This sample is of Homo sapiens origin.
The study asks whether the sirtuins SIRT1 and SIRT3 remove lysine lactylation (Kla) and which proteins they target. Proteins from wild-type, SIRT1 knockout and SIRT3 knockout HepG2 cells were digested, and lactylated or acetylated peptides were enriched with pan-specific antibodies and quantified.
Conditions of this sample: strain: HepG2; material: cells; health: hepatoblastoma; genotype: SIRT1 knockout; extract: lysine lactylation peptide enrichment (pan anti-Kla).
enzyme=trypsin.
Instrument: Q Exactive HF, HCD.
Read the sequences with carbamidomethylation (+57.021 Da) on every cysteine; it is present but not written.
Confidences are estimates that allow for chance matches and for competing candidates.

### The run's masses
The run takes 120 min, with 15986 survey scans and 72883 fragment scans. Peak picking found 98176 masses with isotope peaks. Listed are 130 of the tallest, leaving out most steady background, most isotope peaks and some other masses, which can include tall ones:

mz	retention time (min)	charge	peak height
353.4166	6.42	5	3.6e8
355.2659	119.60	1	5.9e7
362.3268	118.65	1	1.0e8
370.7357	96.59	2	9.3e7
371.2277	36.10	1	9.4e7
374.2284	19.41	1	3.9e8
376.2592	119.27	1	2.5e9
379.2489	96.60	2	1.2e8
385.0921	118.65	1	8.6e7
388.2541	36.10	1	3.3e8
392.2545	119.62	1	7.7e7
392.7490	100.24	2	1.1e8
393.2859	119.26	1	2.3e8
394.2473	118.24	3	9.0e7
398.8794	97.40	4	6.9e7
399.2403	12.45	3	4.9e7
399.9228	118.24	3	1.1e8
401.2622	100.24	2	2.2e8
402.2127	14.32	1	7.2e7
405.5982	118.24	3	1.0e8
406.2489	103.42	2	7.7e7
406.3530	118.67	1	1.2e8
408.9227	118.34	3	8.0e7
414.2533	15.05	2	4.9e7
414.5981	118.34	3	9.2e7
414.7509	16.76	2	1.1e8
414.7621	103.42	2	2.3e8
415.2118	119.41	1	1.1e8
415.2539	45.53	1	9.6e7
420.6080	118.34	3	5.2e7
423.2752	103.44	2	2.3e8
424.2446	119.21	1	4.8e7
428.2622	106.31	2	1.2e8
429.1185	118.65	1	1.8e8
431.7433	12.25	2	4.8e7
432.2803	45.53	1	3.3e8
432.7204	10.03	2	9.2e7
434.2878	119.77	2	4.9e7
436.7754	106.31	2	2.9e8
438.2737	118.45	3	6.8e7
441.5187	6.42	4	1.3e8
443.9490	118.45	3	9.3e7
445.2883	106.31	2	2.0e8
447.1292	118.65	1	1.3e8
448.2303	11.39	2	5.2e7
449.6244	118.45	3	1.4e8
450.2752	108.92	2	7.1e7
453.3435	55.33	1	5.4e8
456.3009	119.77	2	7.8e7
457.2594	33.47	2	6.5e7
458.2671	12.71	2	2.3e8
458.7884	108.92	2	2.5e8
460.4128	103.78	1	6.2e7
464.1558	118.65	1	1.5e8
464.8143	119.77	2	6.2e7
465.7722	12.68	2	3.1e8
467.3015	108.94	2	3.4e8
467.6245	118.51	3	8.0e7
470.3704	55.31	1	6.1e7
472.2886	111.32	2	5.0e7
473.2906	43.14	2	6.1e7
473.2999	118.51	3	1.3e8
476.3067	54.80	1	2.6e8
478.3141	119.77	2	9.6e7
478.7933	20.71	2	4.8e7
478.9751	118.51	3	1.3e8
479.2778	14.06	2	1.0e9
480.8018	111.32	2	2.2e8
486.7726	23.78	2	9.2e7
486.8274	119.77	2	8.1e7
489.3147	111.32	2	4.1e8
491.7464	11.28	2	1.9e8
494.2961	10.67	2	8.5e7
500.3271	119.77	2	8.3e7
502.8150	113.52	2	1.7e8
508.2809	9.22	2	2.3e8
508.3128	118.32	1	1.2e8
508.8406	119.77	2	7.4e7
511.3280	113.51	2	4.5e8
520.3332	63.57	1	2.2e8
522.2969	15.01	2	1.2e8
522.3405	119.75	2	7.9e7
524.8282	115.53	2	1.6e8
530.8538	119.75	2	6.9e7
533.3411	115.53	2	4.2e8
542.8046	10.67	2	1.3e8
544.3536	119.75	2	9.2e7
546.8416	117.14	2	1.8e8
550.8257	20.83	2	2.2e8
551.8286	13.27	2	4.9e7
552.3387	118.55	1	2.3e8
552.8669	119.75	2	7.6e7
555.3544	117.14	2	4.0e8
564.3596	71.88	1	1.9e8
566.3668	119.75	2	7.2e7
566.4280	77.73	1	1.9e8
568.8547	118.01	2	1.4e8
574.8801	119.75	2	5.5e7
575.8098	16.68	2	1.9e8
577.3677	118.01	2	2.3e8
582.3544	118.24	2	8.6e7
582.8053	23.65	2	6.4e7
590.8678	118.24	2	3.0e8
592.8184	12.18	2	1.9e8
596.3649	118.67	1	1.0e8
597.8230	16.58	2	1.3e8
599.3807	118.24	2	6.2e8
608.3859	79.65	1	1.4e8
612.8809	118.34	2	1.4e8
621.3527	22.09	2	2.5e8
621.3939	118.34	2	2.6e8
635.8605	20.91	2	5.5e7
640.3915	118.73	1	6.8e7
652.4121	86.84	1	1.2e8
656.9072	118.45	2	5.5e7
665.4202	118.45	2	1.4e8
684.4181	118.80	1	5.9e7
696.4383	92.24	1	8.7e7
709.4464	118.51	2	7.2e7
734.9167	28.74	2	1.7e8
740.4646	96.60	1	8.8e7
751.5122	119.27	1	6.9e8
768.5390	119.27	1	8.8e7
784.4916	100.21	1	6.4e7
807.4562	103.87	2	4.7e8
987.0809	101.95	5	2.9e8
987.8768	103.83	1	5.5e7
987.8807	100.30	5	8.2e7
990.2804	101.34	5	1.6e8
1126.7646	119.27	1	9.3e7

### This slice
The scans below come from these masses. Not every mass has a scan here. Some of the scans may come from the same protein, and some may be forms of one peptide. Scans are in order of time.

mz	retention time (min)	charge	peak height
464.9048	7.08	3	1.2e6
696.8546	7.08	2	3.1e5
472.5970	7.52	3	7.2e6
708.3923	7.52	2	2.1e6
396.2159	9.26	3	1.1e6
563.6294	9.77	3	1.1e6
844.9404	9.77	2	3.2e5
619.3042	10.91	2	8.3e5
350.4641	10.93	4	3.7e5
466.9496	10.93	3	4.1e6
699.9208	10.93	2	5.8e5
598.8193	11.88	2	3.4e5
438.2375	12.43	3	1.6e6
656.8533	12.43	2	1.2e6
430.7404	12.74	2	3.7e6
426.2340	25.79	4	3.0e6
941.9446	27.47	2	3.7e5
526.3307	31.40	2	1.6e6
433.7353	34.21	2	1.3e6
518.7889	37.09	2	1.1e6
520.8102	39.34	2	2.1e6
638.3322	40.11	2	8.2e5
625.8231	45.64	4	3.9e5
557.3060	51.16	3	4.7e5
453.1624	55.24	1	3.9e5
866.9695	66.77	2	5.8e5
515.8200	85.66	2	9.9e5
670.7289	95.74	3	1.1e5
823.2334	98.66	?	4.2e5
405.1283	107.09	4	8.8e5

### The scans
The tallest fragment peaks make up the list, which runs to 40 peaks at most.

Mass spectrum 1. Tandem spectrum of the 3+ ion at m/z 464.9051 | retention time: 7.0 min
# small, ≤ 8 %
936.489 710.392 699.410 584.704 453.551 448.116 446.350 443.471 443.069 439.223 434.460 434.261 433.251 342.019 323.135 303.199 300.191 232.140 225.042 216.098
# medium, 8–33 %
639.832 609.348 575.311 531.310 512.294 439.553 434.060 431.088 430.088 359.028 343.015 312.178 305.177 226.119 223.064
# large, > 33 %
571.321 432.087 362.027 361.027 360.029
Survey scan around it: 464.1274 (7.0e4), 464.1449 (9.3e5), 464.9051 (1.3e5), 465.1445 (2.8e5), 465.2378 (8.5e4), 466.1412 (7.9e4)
Call: NEGRPETPK[+72.0211]HR, 75%; alternatively none of these, 25%
Source protein: Nipped-B-like protein (NIPBL, Q6KC79), if the peptide is right
Labelled peaks:
216.10 → a2
305.18 → y4²⁺
312.18 → y2
512.29 → y3
575.31 → y9²⁺
609.35 → y4
639.83 → y10²⁺
710.39 → y5
936.49 → y7

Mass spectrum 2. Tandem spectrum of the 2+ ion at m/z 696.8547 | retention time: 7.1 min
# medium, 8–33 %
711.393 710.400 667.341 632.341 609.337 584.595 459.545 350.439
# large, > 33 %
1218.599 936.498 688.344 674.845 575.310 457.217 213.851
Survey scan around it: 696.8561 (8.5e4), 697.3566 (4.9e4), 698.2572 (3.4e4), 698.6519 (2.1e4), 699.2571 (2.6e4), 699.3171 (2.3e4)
Call: NEGRPETPK[+72.0211]HR, 75%; alternatively none of these, 25%
Source protein: Nipped-B-like protein (NIPBL, Q6KC79), if the peptide is right
Labelled peaks:
457.22 → b4
575.31 → y9²⁺
609.34 → y4
688.34 → precursor-NH3²⁺
710.40 → y5
936.50 → y7
1218.60 → b10

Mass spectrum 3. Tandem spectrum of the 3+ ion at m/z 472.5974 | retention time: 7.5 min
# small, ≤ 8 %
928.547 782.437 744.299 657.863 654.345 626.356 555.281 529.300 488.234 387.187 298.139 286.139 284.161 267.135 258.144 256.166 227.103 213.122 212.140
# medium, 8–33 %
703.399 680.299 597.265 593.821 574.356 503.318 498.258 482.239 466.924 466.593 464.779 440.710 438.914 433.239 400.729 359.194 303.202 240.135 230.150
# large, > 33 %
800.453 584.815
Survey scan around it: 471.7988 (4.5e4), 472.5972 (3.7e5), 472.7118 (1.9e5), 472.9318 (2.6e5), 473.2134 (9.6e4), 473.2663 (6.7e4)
Call: TKEEKPEAK[+72.0211]GVK, 75%; alternatively none of these, 25%
Source protein: Histone deacetylase 1 (HDAC1, Q13547), if the peptide is right
Labelled peaks:
212.14 → b2-H2O
213.12 → b2-NH3
227.10 → int(PE)
230.15 → b2
240.14 → int(KE-H2O)
258.14 → int(KE)
298.14 → int(PEA)
303.20 → y3
359.19 → b3
387.19 → int(KEE)
400.73 → y7²⁺
438.91 → y11³⁺
464.78 → y8²⁺
466.59 → precursor-H2O³⁺
466.92 → precursor-NH3³⁺
488.23 → b4
498.26 → int(PEAK[+72.0211])
503.32 → y4
529.30 → y9²⁺
555.28 → int(PEAK[+72.0211]G)
574.36 → y5
584.82 → y10-H2O²⁺
593.82 → y10²⁺
654.35 → int(PEAK[+72.0211]GV)
657.86 → y11²⁺
703.40 → y6
782.44 → y7-H2O
800.45 → y7
928.55 → y8

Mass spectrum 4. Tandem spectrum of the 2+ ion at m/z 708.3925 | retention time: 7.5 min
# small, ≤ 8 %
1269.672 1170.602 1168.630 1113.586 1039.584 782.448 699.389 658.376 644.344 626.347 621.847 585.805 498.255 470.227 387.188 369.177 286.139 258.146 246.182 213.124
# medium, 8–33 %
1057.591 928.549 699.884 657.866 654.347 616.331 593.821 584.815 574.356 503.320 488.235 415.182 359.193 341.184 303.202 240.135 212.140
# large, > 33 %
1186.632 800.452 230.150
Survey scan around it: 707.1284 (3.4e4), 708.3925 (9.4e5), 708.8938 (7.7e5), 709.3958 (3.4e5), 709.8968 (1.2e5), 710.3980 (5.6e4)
Call: TKEEKPEAK[+72.0211]GVK, 75%; alternatively none of these, 25%
Source protein: Histone deacetylase 1 (HDAC1, Q13547), if the peptide is right
Labelled peaks:
212.14 → b2-H2O
213.12 → b2-NH3
230.15 → b2
240.14 → int(KE-H2O)
246.18 → y2
258.15 → int(KE)
303.20 → y3
341.18 → b3-H2O
359.19 → b3
369.18 → int(KEE-H2O)
387.19 → int(KEE)
470.23 → b4-H2O
488.24 → b4
498.26 → int(PEAK[+72.0211])
503.32 → y4
574.36 → y5
584.82 → y10-H2O²⁺
585.81 → b10²⁺
593.82 → y10²⁺
616.33 → b5
654.35 → int(PEAK[+72.0211]GV)
657.87 → y11²⁺
699.39 → precursor-H2O²⁺
699.88 → precursor-NH3²⁺
782.45 → y7-H2O
800.45 → y7
928.55 → y8
1039.58 → y9-H2O
1057.59 → y9
1113.59 → b9
1168.63 → y10-H2O
1170.60 → b10
1186.63 → y10
1269.67 → b11

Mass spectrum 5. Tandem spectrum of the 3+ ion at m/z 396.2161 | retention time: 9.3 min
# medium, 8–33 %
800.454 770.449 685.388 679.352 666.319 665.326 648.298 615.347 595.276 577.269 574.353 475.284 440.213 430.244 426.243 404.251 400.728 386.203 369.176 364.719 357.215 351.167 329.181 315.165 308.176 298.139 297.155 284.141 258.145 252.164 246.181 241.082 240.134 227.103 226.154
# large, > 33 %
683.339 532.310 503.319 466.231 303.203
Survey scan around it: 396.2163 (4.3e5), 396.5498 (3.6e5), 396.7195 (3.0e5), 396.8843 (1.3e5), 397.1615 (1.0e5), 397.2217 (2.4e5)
Call: EEKPEAK[+72.0211]GVK, 75%; alternatively none of these, 25%
Source protein: Histone deacetylase 1 (HDAC1, Q13547), if the peptide is right
Labelled peaks:
226.15 → int(KP)
227.10 → int(PE)
240.13 → int(EK-H2O)
241.08 → b2-H2O
246.18 → y2
252.16 → y4²⁺
258.15 → int(EK)
298.14 → b5-H2O²⁺
303.20 → y3
329.18 → int(AK[+72.0211]G)
357.22 → int(K[+72.0211]GV)
369.18 → b3-H2O
400.73 → y7²⁺
466.23 → b4-H2O
503.32 → y4
574.35 → y5
595.28 → b5-H2O
666.32 → b6-H2O
685.39 → y6-H2O
800.45 → y7

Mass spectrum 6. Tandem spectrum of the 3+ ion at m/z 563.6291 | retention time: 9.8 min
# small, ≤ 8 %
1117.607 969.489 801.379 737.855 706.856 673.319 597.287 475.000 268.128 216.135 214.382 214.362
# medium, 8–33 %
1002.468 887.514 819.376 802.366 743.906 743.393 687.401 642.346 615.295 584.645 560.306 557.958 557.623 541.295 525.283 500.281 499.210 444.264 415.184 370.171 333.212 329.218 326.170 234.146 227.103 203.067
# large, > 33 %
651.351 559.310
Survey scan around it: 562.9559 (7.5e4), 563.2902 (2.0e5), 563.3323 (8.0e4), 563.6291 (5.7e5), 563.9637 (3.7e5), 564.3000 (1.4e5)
Call: DSGKPSTEK[+72.0211]KPEVSK, 75%; alternatively none of these, 25%
Source protein: Nipped-B-like protein (NIPBL, Q6KC79), if the peptide is right
Labelled peaks:
203.07 → b2
216.14 → y2-H2O
227.10 → int(PE)
234.15 → y2
326.17 → int(PEV)
329.22 → int(K[+72.0211]K)
333.21 → y3
370.17 → b4-H2O
415.18 → int(PSTE)
444.26 → y7²⁺
500.28 → y8-NH3²⁺
525.28 → y14³⁺
541.30 → y5-H2O
557.62 → precursor-H2O³⁺
557.96 → precursor-NH3³⁺
559.31 → y5
615.30 → int(PSTEK[+72.0211])
642.35 → y11-H2O²⁺
651.35 → y11²⁺
673.32 → b7
687.40 → y6
743.39 → int(PSTEK[+72.0211]K)
743.91 → y13²⁺
802.37 → b8
887.51 → y7
1002.47 → b9
1117.61 → y9

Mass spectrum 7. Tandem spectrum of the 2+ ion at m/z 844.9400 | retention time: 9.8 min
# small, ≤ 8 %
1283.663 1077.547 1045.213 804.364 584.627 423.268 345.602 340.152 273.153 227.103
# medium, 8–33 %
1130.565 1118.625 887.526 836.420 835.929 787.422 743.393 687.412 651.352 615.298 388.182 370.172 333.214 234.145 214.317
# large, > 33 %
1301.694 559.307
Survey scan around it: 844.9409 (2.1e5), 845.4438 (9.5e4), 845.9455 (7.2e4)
Call: DSGKPSTEK[+72.0211]KPEVSK, 55%; alternatively DSGKPSTEKK[+72.0211]PEVSK, 20%; alternatively none of these, 25%
These differ only in where the modification sits.
Source protein: Nipped-B-like protein (NIPBL, Q6KC79), if the peptide is right
Labelled peaks under the best match:
227.10 → int(PE)
234.15 → y2
273.15 → int(SGK)
333.21 → y3
370.17 → b4-H2O
388.18 → b4
559.31 → y5
615.30 → int(PSTEK[+72.0211])
651.35 → y11²⁺
687.41 → y6
743.39 → int(PSTEK[+72.0211]K)
787.42 → y14²⁺
835.93 → precursor-H2O²⁺
836.42 → precursor-NH3²⁺
887.53 → y7
1130.57 → b10
1283.66 → y11-H2O
1301.69 → y11

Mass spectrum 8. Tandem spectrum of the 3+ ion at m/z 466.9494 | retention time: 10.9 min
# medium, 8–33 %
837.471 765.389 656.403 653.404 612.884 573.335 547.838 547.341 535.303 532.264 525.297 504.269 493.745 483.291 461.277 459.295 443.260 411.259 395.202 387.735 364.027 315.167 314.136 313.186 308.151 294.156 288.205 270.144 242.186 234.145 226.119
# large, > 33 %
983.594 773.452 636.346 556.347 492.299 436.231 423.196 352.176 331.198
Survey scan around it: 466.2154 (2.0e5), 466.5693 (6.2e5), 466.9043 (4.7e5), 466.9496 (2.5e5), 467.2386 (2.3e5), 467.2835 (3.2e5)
Call: SSLKPIK[+72.0211]NKPSK, 75%; alternatively none of these, 25%
Source protein: Nipped-B-like protein (NIPBL, Q6KC79), if the peptide is right
Labelled peaks:
234.15 → y2
242.19 → int(LK)
270.14 → b3-H2O
313.19 → y3-H2O
315.17 → int(K[+72.0211]N)
331.20 → y3
411.26 → int(PIK[+72.0211])
443.26 → int(K[+72.0211]NK)
459.30 → y4
461.28 → precursor-NH3³⁺
483.29 → y8-H2O²⁺
492.30 → y8²⁺
547.34 → y9-H2O²⁺
547.84 → y9-NH3²⁺
556.35 → y9²⁺
573.34 → y5
612.88 → y10²⁺
653.40 → int(PIK[+72.0211]NK)
656.40 → y11²⁺
773.45 → y6
983.59 → y8

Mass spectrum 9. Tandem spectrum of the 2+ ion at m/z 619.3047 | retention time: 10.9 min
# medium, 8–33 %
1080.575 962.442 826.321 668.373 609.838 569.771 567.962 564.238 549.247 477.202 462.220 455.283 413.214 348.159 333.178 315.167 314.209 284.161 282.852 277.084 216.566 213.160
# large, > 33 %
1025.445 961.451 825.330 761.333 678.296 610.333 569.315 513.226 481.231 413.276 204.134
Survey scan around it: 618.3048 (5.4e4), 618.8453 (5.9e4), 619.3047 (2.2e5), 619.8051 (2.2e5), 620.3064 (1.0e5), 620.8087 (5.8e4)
Call: VIK[+72.0211]M[+15.9949]ESEEGK, 90%
Source protein: Protein PML (PML, P29590)
Labelled peaks:
204.13 → y2
213.16 → b2
277.08 → int(M[+15.9949]E)
314.21 → int(IK[+72.0211])
315.17 → y3-H2O
333.18 → y3
348.16 → int(K[+72.0211]M[+15.9949])
413.28 → b3
462.22 → y4
477.20 → int(K[+72.0211]M[+15.9949]E)
481.23 → y8-CH4SO²⁺
513.23 → y8²⁺
549.25 → y5
569.77 → y9²⁺
678.30 → y6
761.33 → y7-CH4SO
825.33 → y7
961.45 → y8-CH4SO
1025.45 → y8

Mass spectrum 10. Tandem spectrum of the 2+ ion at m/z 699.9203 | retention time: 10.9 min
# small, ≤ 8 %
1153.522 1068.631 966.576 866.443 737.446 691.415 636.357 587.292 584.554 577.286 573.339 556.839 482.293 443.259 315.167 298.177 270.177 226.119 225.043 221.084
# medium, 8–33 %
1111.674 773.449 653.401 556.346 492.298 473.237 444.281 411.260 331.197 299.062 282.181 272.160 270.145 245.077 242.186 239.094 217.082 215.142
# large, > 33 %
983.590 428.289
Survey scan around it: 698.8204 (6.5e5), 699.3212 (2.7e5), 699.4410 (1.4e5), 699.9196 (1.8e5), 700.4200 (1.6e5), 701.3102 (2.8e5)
Call: SSLKPIK[+72.0211]NKPSK, 35%; alternatively SSLKPIKNK[+72.0211]PSK, 5%; alternatively none of these, 60%
These differ only in where the modification sits.
Source protein: Nipped-B-like protein (NIPBL, Q6KC79), if the peptide is right
Labelled peaks under the best match:
242.19 → int(LK)
270.15 → b3-H2O
315.17 → int(K[+72.0211]N)
331.20 → y3
411.26 → int(PIK[+72.0211])
443.26 → int(K[+72.0211]NK)
492.30 → y8²⁺
556.35 → y9²⁺
573.34 → y5
653.40 → int(PIK[+72.0211]NK)
691.42 → precursor-NH3²⁺
773.45 → y6
966.58 → y8-NH3
983.59 → y8
1068.63 → b9
1111.67 → y9

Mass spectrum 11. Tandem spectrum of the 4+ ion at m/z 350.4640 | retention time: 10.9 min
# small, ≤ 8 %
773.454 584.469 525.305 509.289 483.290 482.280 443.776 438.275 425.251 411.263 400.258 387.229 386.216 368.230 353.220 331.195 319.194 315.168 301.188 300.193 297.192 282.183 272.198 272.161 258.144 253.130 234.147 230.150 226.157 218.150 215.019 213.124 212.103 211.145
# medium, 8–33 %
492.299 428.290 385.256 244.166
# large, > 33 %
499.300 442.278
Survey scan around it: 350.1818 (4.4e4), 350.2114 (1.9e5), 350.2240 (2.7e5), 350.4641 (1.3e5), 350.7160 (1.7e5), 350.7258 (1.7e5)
Call: SSLKPIK[+72.0211]NKPSK, 30%; alternatively SSLKPIKNK[+72.0211]PSK, 5%; alternatively none of these, 65%
These differ only in where the modification sits.
Source protein: Nipped-B-like protein (NIPBL, Q6KC79), if the peptide is right
Labelled peaks under the best match:
230.15 → y4²⁺
234.15 → y2
331.20 → y3
387.23 → y6²⁺
443.78 → y7²⁺
483.29 → y8-H2O²⁺
492.30 → y8²⁺
773.45 → y6

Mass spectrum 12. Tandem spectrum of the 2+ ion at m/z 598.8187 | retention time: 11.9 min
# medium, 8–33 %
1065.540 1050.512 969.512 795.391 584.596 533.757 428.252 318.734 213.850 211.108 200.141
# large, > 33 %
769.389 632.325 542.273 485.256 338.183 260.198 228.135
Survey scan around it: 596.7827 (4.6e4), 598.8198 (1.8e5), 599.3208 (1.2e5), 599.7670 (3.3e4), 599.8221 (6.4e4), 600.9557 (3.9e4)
Call: LNK[+72.0211]HEENLK, 75%; alternatively none of these, 25%
Source protein: Large ribosomal subunit protein uL29 (RPL35, P42766), if the peptide is right
Labelled peaks:
200.14 → a2
211.11 → b2-NH3
228.14 → b2
260.20 → y2
338.18 → int(K[+72.0211]H)
428.25 → b3
485.26 → y7²⁺
533.76 → y8-NH3²⁺
542.27 → y8²⁺
632.33 → y5
769.39 → y6
969.51 → y7
1050.51 → b8
1065.54 → y8-H2O

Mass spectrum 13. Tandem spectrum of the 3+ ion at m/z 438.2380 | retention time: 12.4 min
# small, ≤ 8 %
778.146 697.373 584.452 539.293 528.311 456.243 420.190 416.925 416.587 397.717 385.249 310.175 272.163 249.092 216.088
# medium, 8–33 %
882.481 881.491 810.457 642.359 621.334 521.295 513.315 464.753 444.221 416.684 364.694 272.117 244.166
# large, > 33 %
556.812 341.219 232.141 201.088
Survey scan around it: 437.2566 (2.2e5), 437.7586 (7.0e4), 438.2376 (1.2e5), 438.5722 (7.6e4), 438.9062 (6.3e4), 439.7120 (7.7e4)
Call: AEALK[+72.0211]QRPDGR, 75%; alternatively none of these, 25%
Source protein: Nipped-B-like protein (NIPBL, Q6KC79), if the peptide is right
Labelled peaks:
201.09 → b2
232.14 → y2
364.69 → y6²⁺
444.22 → y4
456.24 → y7-NH3²⁺
464.75 → y7²⁺
521.30 → y8²⁺
556.81 → y9²⁺
621.33 → y10²⁺

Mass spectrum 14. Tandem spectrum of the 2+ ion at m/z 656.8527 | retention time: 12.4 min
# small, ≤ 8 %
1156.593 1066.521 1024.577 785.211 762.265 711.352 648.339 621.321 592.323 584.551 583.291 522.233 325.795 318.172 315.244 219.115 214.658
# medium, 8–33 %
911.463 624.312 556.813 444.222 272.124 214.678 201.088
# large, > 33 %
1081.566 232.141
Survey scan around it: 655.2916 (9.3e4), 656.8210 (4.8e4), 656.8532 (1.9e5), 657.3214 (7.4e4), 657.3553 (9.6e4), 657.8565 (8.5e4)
Call: AEALK[+72.0211]QRPDGR, 90%
Source protein: Nipped-B-like protein (NIPBL, Q6KC79)
Labelled peaks:
201.09 → b2
232.14 → y2
272.12 → b3
444.22 → y4
556.81 → y9²⁺
583.29 → y5-NH3
648.34 → precursor-NH3²⁺
711.35 → y6-NH3
911.46 → y7-NH3
1081.57 → b9

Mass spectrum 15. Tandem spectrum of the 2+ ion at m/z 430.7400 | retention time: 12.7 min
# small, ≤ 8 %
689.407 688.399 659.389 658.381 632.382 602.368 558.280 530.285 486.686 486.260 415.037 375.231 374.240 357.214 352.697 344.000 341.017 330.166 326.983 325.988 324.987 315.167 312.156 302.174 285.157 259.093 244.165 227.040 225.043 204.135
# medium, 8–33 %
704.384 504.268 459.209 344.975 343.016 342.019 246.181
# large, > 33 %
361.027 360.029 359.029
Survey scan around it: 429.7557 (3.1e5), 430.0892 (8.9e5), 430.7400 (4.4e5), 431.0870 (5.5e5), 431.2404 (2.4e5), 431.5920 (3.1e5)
Call: GVK[+72.0211]EEVK, 75%; alternatively none of these, 25%
Source protein: Histone deacetylase 1 (HDAC1, Q13547), if the peptide is right
Labelled peaks:
246.18 → y2
352.70 → y5²⁺
357.21 → b3
486.26 → b4
504.27 → y4
704.38 → y5

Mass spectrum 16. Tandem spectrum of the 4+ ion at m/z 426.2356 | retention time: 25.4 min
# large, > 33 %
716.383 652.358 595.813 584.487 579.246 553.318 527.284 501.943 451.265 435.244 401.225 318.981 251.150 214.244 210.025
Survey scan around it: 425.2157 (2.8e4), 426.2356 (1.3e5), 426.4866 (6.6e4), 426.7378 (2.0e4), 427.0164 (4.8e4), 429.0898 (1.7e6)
Call: TPTVIHK[+72.0211]HYQIHR, 90%
Source protein: GTP-binding protein 4 (GTPBP4, Q9BZE4)
Labelled peaks:
251.15 → int(IH)
435.24 → y9³⁺
451.27 → int(IHK[+72.0211])
501.94 → y11³⁺
527.28 → y7²⁺
553.32 → y4
595.81 → y8²⁺
652.36 → y9²⁺
716.38 → y5

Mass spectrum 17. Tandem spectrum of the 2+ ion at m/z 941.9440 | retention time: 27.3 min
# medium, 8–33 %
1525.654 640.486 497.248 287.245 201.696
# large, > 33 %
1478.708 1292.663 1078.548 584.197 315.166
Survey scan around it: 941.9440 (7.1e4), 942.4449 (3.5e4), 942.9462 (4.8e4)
Call: GPSYGEDVSNTTTAQK[+72.0211]R, 40%; alternatively none of these, 60%
Source protein: Protein PML (PML, P29590), if the peptide is right
Labelled peaks:
1078.55 → y9
1292.66 → y11
1478.71 → y13

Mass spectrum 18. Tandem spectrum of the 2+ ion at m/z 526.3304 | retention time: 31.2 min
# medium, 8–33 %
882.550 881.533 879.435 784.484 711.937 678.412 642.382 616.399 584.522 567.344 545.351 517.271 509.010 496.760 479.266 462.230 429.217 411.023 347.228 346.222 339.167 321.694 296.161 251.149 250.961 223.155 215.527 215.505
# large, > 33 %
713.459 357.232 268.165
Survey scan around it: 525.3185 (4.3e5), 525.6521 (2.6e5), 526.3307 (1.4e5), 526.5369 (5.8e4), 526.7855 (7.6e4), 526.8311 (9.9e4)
Call: VAPAPAVVK[+72.0211]K, 70%; alternatively VAPAPAVVKK[+72.0211], 20%
These differ only in where the modification sits.
Source protein: Large ribosomal subunit protein eL8 (RPL7A, P62424)
Labelled peaks under the best match:
268.17 → b3
347.23 → y2
357.23 → y6²⁺
567.34 → int(PAVVK[+72.0211])
616.40 → y5
713.46 → y6
784.48 → y7
881.53 → y8

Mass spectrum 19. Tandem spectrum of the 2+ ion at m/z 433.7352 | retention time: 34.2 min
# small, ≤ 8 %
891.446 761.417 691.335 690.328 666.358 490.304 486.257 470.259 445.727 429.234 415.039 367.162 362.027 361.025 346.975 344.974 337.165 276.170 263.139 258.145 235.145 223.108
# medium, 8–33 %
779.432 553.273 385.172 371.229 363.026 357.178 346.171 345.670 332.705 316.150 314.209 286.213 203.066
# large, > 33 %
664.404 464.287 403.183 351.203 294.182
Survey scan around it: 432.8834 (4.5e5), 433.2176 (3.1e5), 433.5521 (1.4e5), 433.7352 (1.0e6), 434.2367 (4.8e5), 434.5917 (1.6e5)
Call: SDK[+72.0211]LGFK, 75%; alternatively none of these, 25%
Source protein: Nipped-B-like protein (NIPBL, Q6KC79), if the peptide is right
Labelled peaks:
203.07 → b2
276.17 → y2-H2O
286.21 → int(K[+72.0211]L-CO)
294.18 → y2
314.21 → int(K[+72.0211]L)
316.15 → int(DK[+72.0211])
332.71 → y5²⁺
351.20 → y3
371.23 → int(K[+72.0211]LG)
385.17 → b3-H2O
403.18 → b3
429.23 → int(DK[+72.0211]L)
464.29 → y4
486.26 → int(DK[+72.0211]LG)
664.40 → y5
761.42 → y6-H2O
779.43 → y6

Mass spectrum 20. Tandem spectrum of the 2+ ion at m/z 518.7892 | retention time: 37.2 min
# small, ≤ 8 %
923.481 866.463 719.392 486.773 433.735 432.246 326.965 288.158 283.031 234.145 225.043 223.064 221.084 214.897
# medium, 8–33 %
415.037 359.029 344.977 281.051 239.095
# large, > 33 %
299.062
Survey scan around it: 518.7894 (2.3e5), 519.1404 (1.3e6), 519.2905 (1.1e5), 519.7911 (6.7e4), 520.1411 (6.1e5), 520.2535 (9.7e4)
Call: LGFK[+72.0211]SPTSK, 40%; alternatively none of these, 60%
Source protein: Nipped-B-like protein (NIPBL, Q6KC79), if the peptide is right
Labelled peaks:
234.15 → y2
432.25 → y4
433.74 → y7²⁺
719.39 → y6
866.46 → y7
923.48 → y8

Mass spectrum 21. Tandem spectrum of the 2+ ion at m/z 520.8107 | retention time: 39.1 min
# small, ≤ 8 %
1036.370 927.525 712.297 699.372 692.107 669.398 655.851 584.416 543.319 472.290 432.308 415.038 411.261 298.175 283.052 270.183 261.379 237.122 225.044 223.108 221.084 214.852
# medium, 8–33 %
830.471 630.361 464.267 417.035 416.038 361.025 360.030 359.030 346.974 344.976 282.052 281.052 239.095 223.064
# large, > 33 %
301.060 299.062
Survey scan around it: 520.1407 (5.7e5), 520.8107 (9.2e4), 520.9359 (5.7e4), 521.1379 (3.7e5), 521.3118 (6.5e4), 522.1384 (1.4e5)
Call: LPK[+72.0211]SAPSIR, 40%; alternatively none of these, 60%
Source protein: NHL repeat-containing protein 2 (NHLRC2, Q8NBF2), if the peptide is right
Labelled peaks:
411.26 → b3
464.27 → y8²⁺
472.29 → y4
543.32 → y5
630.36 → y6
830.47 → y7
927.53 → y8

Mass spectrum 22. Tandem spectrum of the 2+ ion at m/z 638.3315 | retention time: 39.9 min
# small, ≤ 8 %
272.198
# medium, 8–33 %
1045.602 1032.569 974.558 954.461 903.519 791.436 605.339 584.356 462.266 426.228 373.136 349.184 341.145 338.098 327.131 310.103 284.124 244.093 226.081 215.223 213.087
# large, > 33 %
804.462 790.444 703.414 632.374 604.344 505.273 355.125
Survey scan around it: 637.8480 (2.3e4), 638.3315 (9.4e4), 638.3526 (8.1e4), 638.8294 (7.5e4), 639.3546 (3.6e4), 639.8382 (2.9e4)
Call: ENELSAGLSK[+72.0211]R, 90%
Source protein: Geminin (GMNN, O75496)
Labelled peaks:
226.08 → b2-H2O
244.09 → b2
355.13 → b3-H2O
373.14 → b3
462.27 → y3
632.37 → y5
703.41 → y6
790.44 → y7
903.52 → y8
1032.57 → y9

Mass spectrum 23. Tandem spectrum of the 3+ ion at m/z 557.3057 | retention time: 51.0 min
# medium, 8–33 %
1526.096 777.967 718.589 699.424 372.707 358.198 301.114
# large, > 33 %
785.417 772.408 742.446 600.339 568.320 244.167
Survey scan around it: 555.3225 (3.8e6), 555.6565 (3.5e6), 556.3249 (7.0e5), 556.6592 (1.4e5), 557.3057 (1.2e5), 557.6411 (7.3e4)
Call: RPK[+72.0211]NFGIGQDIQPK, 40%; alternatively none of these, 60%
Source protein: Large ribosomal subunit protein eL8 (RPL7A, P62424), if the peptide is right
Labelled peaks:
244.17 → y2
301.11 → int(GQD)
358.20 → b5²⁺
568.32 → b4
600.34 → y5
772.41 → b6
785.42 → y7

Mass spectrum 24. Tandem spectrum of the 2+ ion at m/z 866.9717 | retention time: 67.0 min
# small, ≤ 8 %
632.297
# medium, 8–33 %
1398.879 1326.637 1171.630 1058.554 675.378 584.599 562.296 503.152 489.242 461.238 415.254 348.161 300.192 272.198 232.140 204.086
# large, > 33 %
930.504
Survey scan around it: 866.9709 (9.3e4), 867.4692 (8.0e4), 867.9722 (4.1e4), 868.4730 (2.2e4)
Call: TLK[+72.0211]M[+15.9949]IQPSASGSLVGR, 40%; alternatively none of these, 60%
Source protein: Geminin (GMNN, O75496), if the peptide is right
Labelled peaks:
232.14 → y2
300.19 → int(SLV)
348.16 → int(K[+72.0211]M[+15.9949])
415.25 → b3
562.30 → b4
675.38 → b5
930.50 → y10
1058.55 → b9
1171.63 → y12

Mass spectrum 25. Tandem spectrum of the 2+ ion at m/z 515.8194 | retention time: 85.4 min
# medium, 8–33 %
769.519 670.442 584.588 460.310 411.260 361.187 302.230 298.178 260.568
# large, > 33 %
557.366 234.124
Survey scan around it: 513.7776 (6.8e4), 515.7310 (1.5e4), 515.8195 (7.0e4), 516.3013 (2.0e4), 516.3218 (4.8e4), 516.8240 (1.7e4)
Call: NFVIPK[+72.0211]IK, 65%; alternatively NFVIPKIK[+72.0211], 10%; alternatively none of these, 25%
These differ only in where the modification sits.
Source protein: Nipped-B-like protein (NIPBL, Q6KC79), if the peptide is right
Labelled peaks under the best match:
234.12 → a2
298.18 → int(PK[+72.0211])
361.19 → b3
411.26 → int(IPK[+72.0211])
460.31 → y3
557.37 → y4
670.44 → y5
769.52 → y6

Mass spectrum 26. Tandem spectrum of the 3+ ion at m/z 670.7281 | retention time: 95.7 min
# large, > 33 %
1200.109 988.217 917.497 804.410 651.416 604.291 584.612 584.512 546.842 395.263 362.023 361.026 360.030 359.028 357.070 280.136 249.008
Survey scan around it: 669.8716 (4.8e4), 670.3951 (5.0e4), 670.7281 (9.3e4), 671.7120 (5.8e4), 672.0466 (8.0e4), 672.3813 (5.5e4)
Call: GAKPVVVLQK[+72.0211]LSLDDVQK at M+1, 40%; alternatively none of these, 60%
Source protein: Nipped-B-like protein (NIPBL, Q6KC79), if the peptide is right
Labelled peaks:
395.26 → int(PVVV)
546.84 → b10²⁺
604.29 → y5
651.42 → b7
804.41 → y7
917.50 → y8

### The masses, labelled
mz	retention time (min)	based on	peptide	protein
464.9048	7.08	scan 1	NEGRPETPK[+72.0211]HR (uncertain)	NIPBL, if the peptide is right
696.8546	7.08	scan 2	NEGRPETPK[+72.0211]HR (uncertain)	NIPBL, if the peptide is right
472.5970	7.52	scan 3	TKEEKPEAK[+72.0211]GVK (uncertain)	HDAC1, if the peptide is right
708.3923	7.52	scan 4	TKEEKPEAK[+72.0211]GVK (uncertain)	HDAC1, if the peptide is right
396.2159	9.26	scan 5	EEKPEAK[+72.0211]GVK (uncertain)	HDAC1, if the peptide is right
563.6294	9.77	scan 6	DSGKPSTEK[+72.0211]KPEVSK (uncertain)	NIPBL, if the peptide is right
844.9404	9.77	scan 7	DSGKPSTEK[+72.0211]KPEVSK (uncertain)	NIPBL, if the peptide is right
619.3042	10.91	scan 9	VIK[+72.0211]M[+15.9949]ESEEGK	PML
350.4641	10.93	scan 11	SSLKPIK[+72.0211]NKPSK (only a guess)	NIPBL, if the peptide is right
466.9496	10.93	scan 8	SSLKPIK[+72.0211]NKPSK (uncertain)	NIPBL, if the peptide is right
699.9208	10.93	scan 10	SSLKPIK[+72.0211]NKPSK (only a guess)	NIPBL, if the peptide is right
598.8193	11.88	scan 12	LNK[+72.0211]HEENLK (uncertain)	RPL35, if the peptide is right
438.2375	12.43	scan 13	AEALK[+72.0211]QRPDGR (uncertain)	NIPBL, if the peptide is right
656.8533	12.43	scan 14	AEALK[+72.0211]QRPDGR	NIPBL
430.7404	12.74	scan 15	GVK[+72.0211]EEVK (uncertain)	HDAC1, if the peptide is right
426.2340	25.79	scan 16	TPTVIHK[+72.0211]HYQIHR	GTPBP4
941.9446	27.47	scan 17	GPSYGEDVSNTTTAQK[+72.0211]R (only a guess)	PML, if the peptide is right
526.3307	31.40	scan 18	VAPAPAVVK[+72.0211]K (site uncertain)	RPL7A
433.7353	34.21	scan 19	SDK[+72.0211]LGFK (uncertain)	NIPBL, if the peptide is right
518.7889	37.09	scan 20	LGFK[+72.0211]SPTSK (only a guess)	NIPBL, if the peptide is right
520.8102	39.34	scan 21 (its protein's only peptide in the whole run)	LPK[+72.0211]SAPSIR (only a guess)	NHLRC2, if the peptide is right (rests on one peptide)
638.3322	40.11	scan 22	ENELSAGLSK[+72.0211]R	GMNN
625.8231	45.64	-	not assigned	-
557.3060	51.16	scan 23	RPK[+72.0211]NFGIGQDIQPK (only a guess)	RPL7A, if the peptide is right
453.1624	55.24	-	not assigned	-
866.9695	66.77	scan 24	TLK[+72.0211]M[+15.9949]IQPSASGSLVGR (only a guess)	GMNN, if the peptide is right
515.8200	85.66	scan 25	NFVIPK[+72.0211]IK (uncertain)	NIPBL, if the peptide is right
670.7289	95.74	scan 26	GAKPVVVLQK[+72.0211]LSLDDVQK at M+1 (only a guess)	NIPBL, if the peptide is right
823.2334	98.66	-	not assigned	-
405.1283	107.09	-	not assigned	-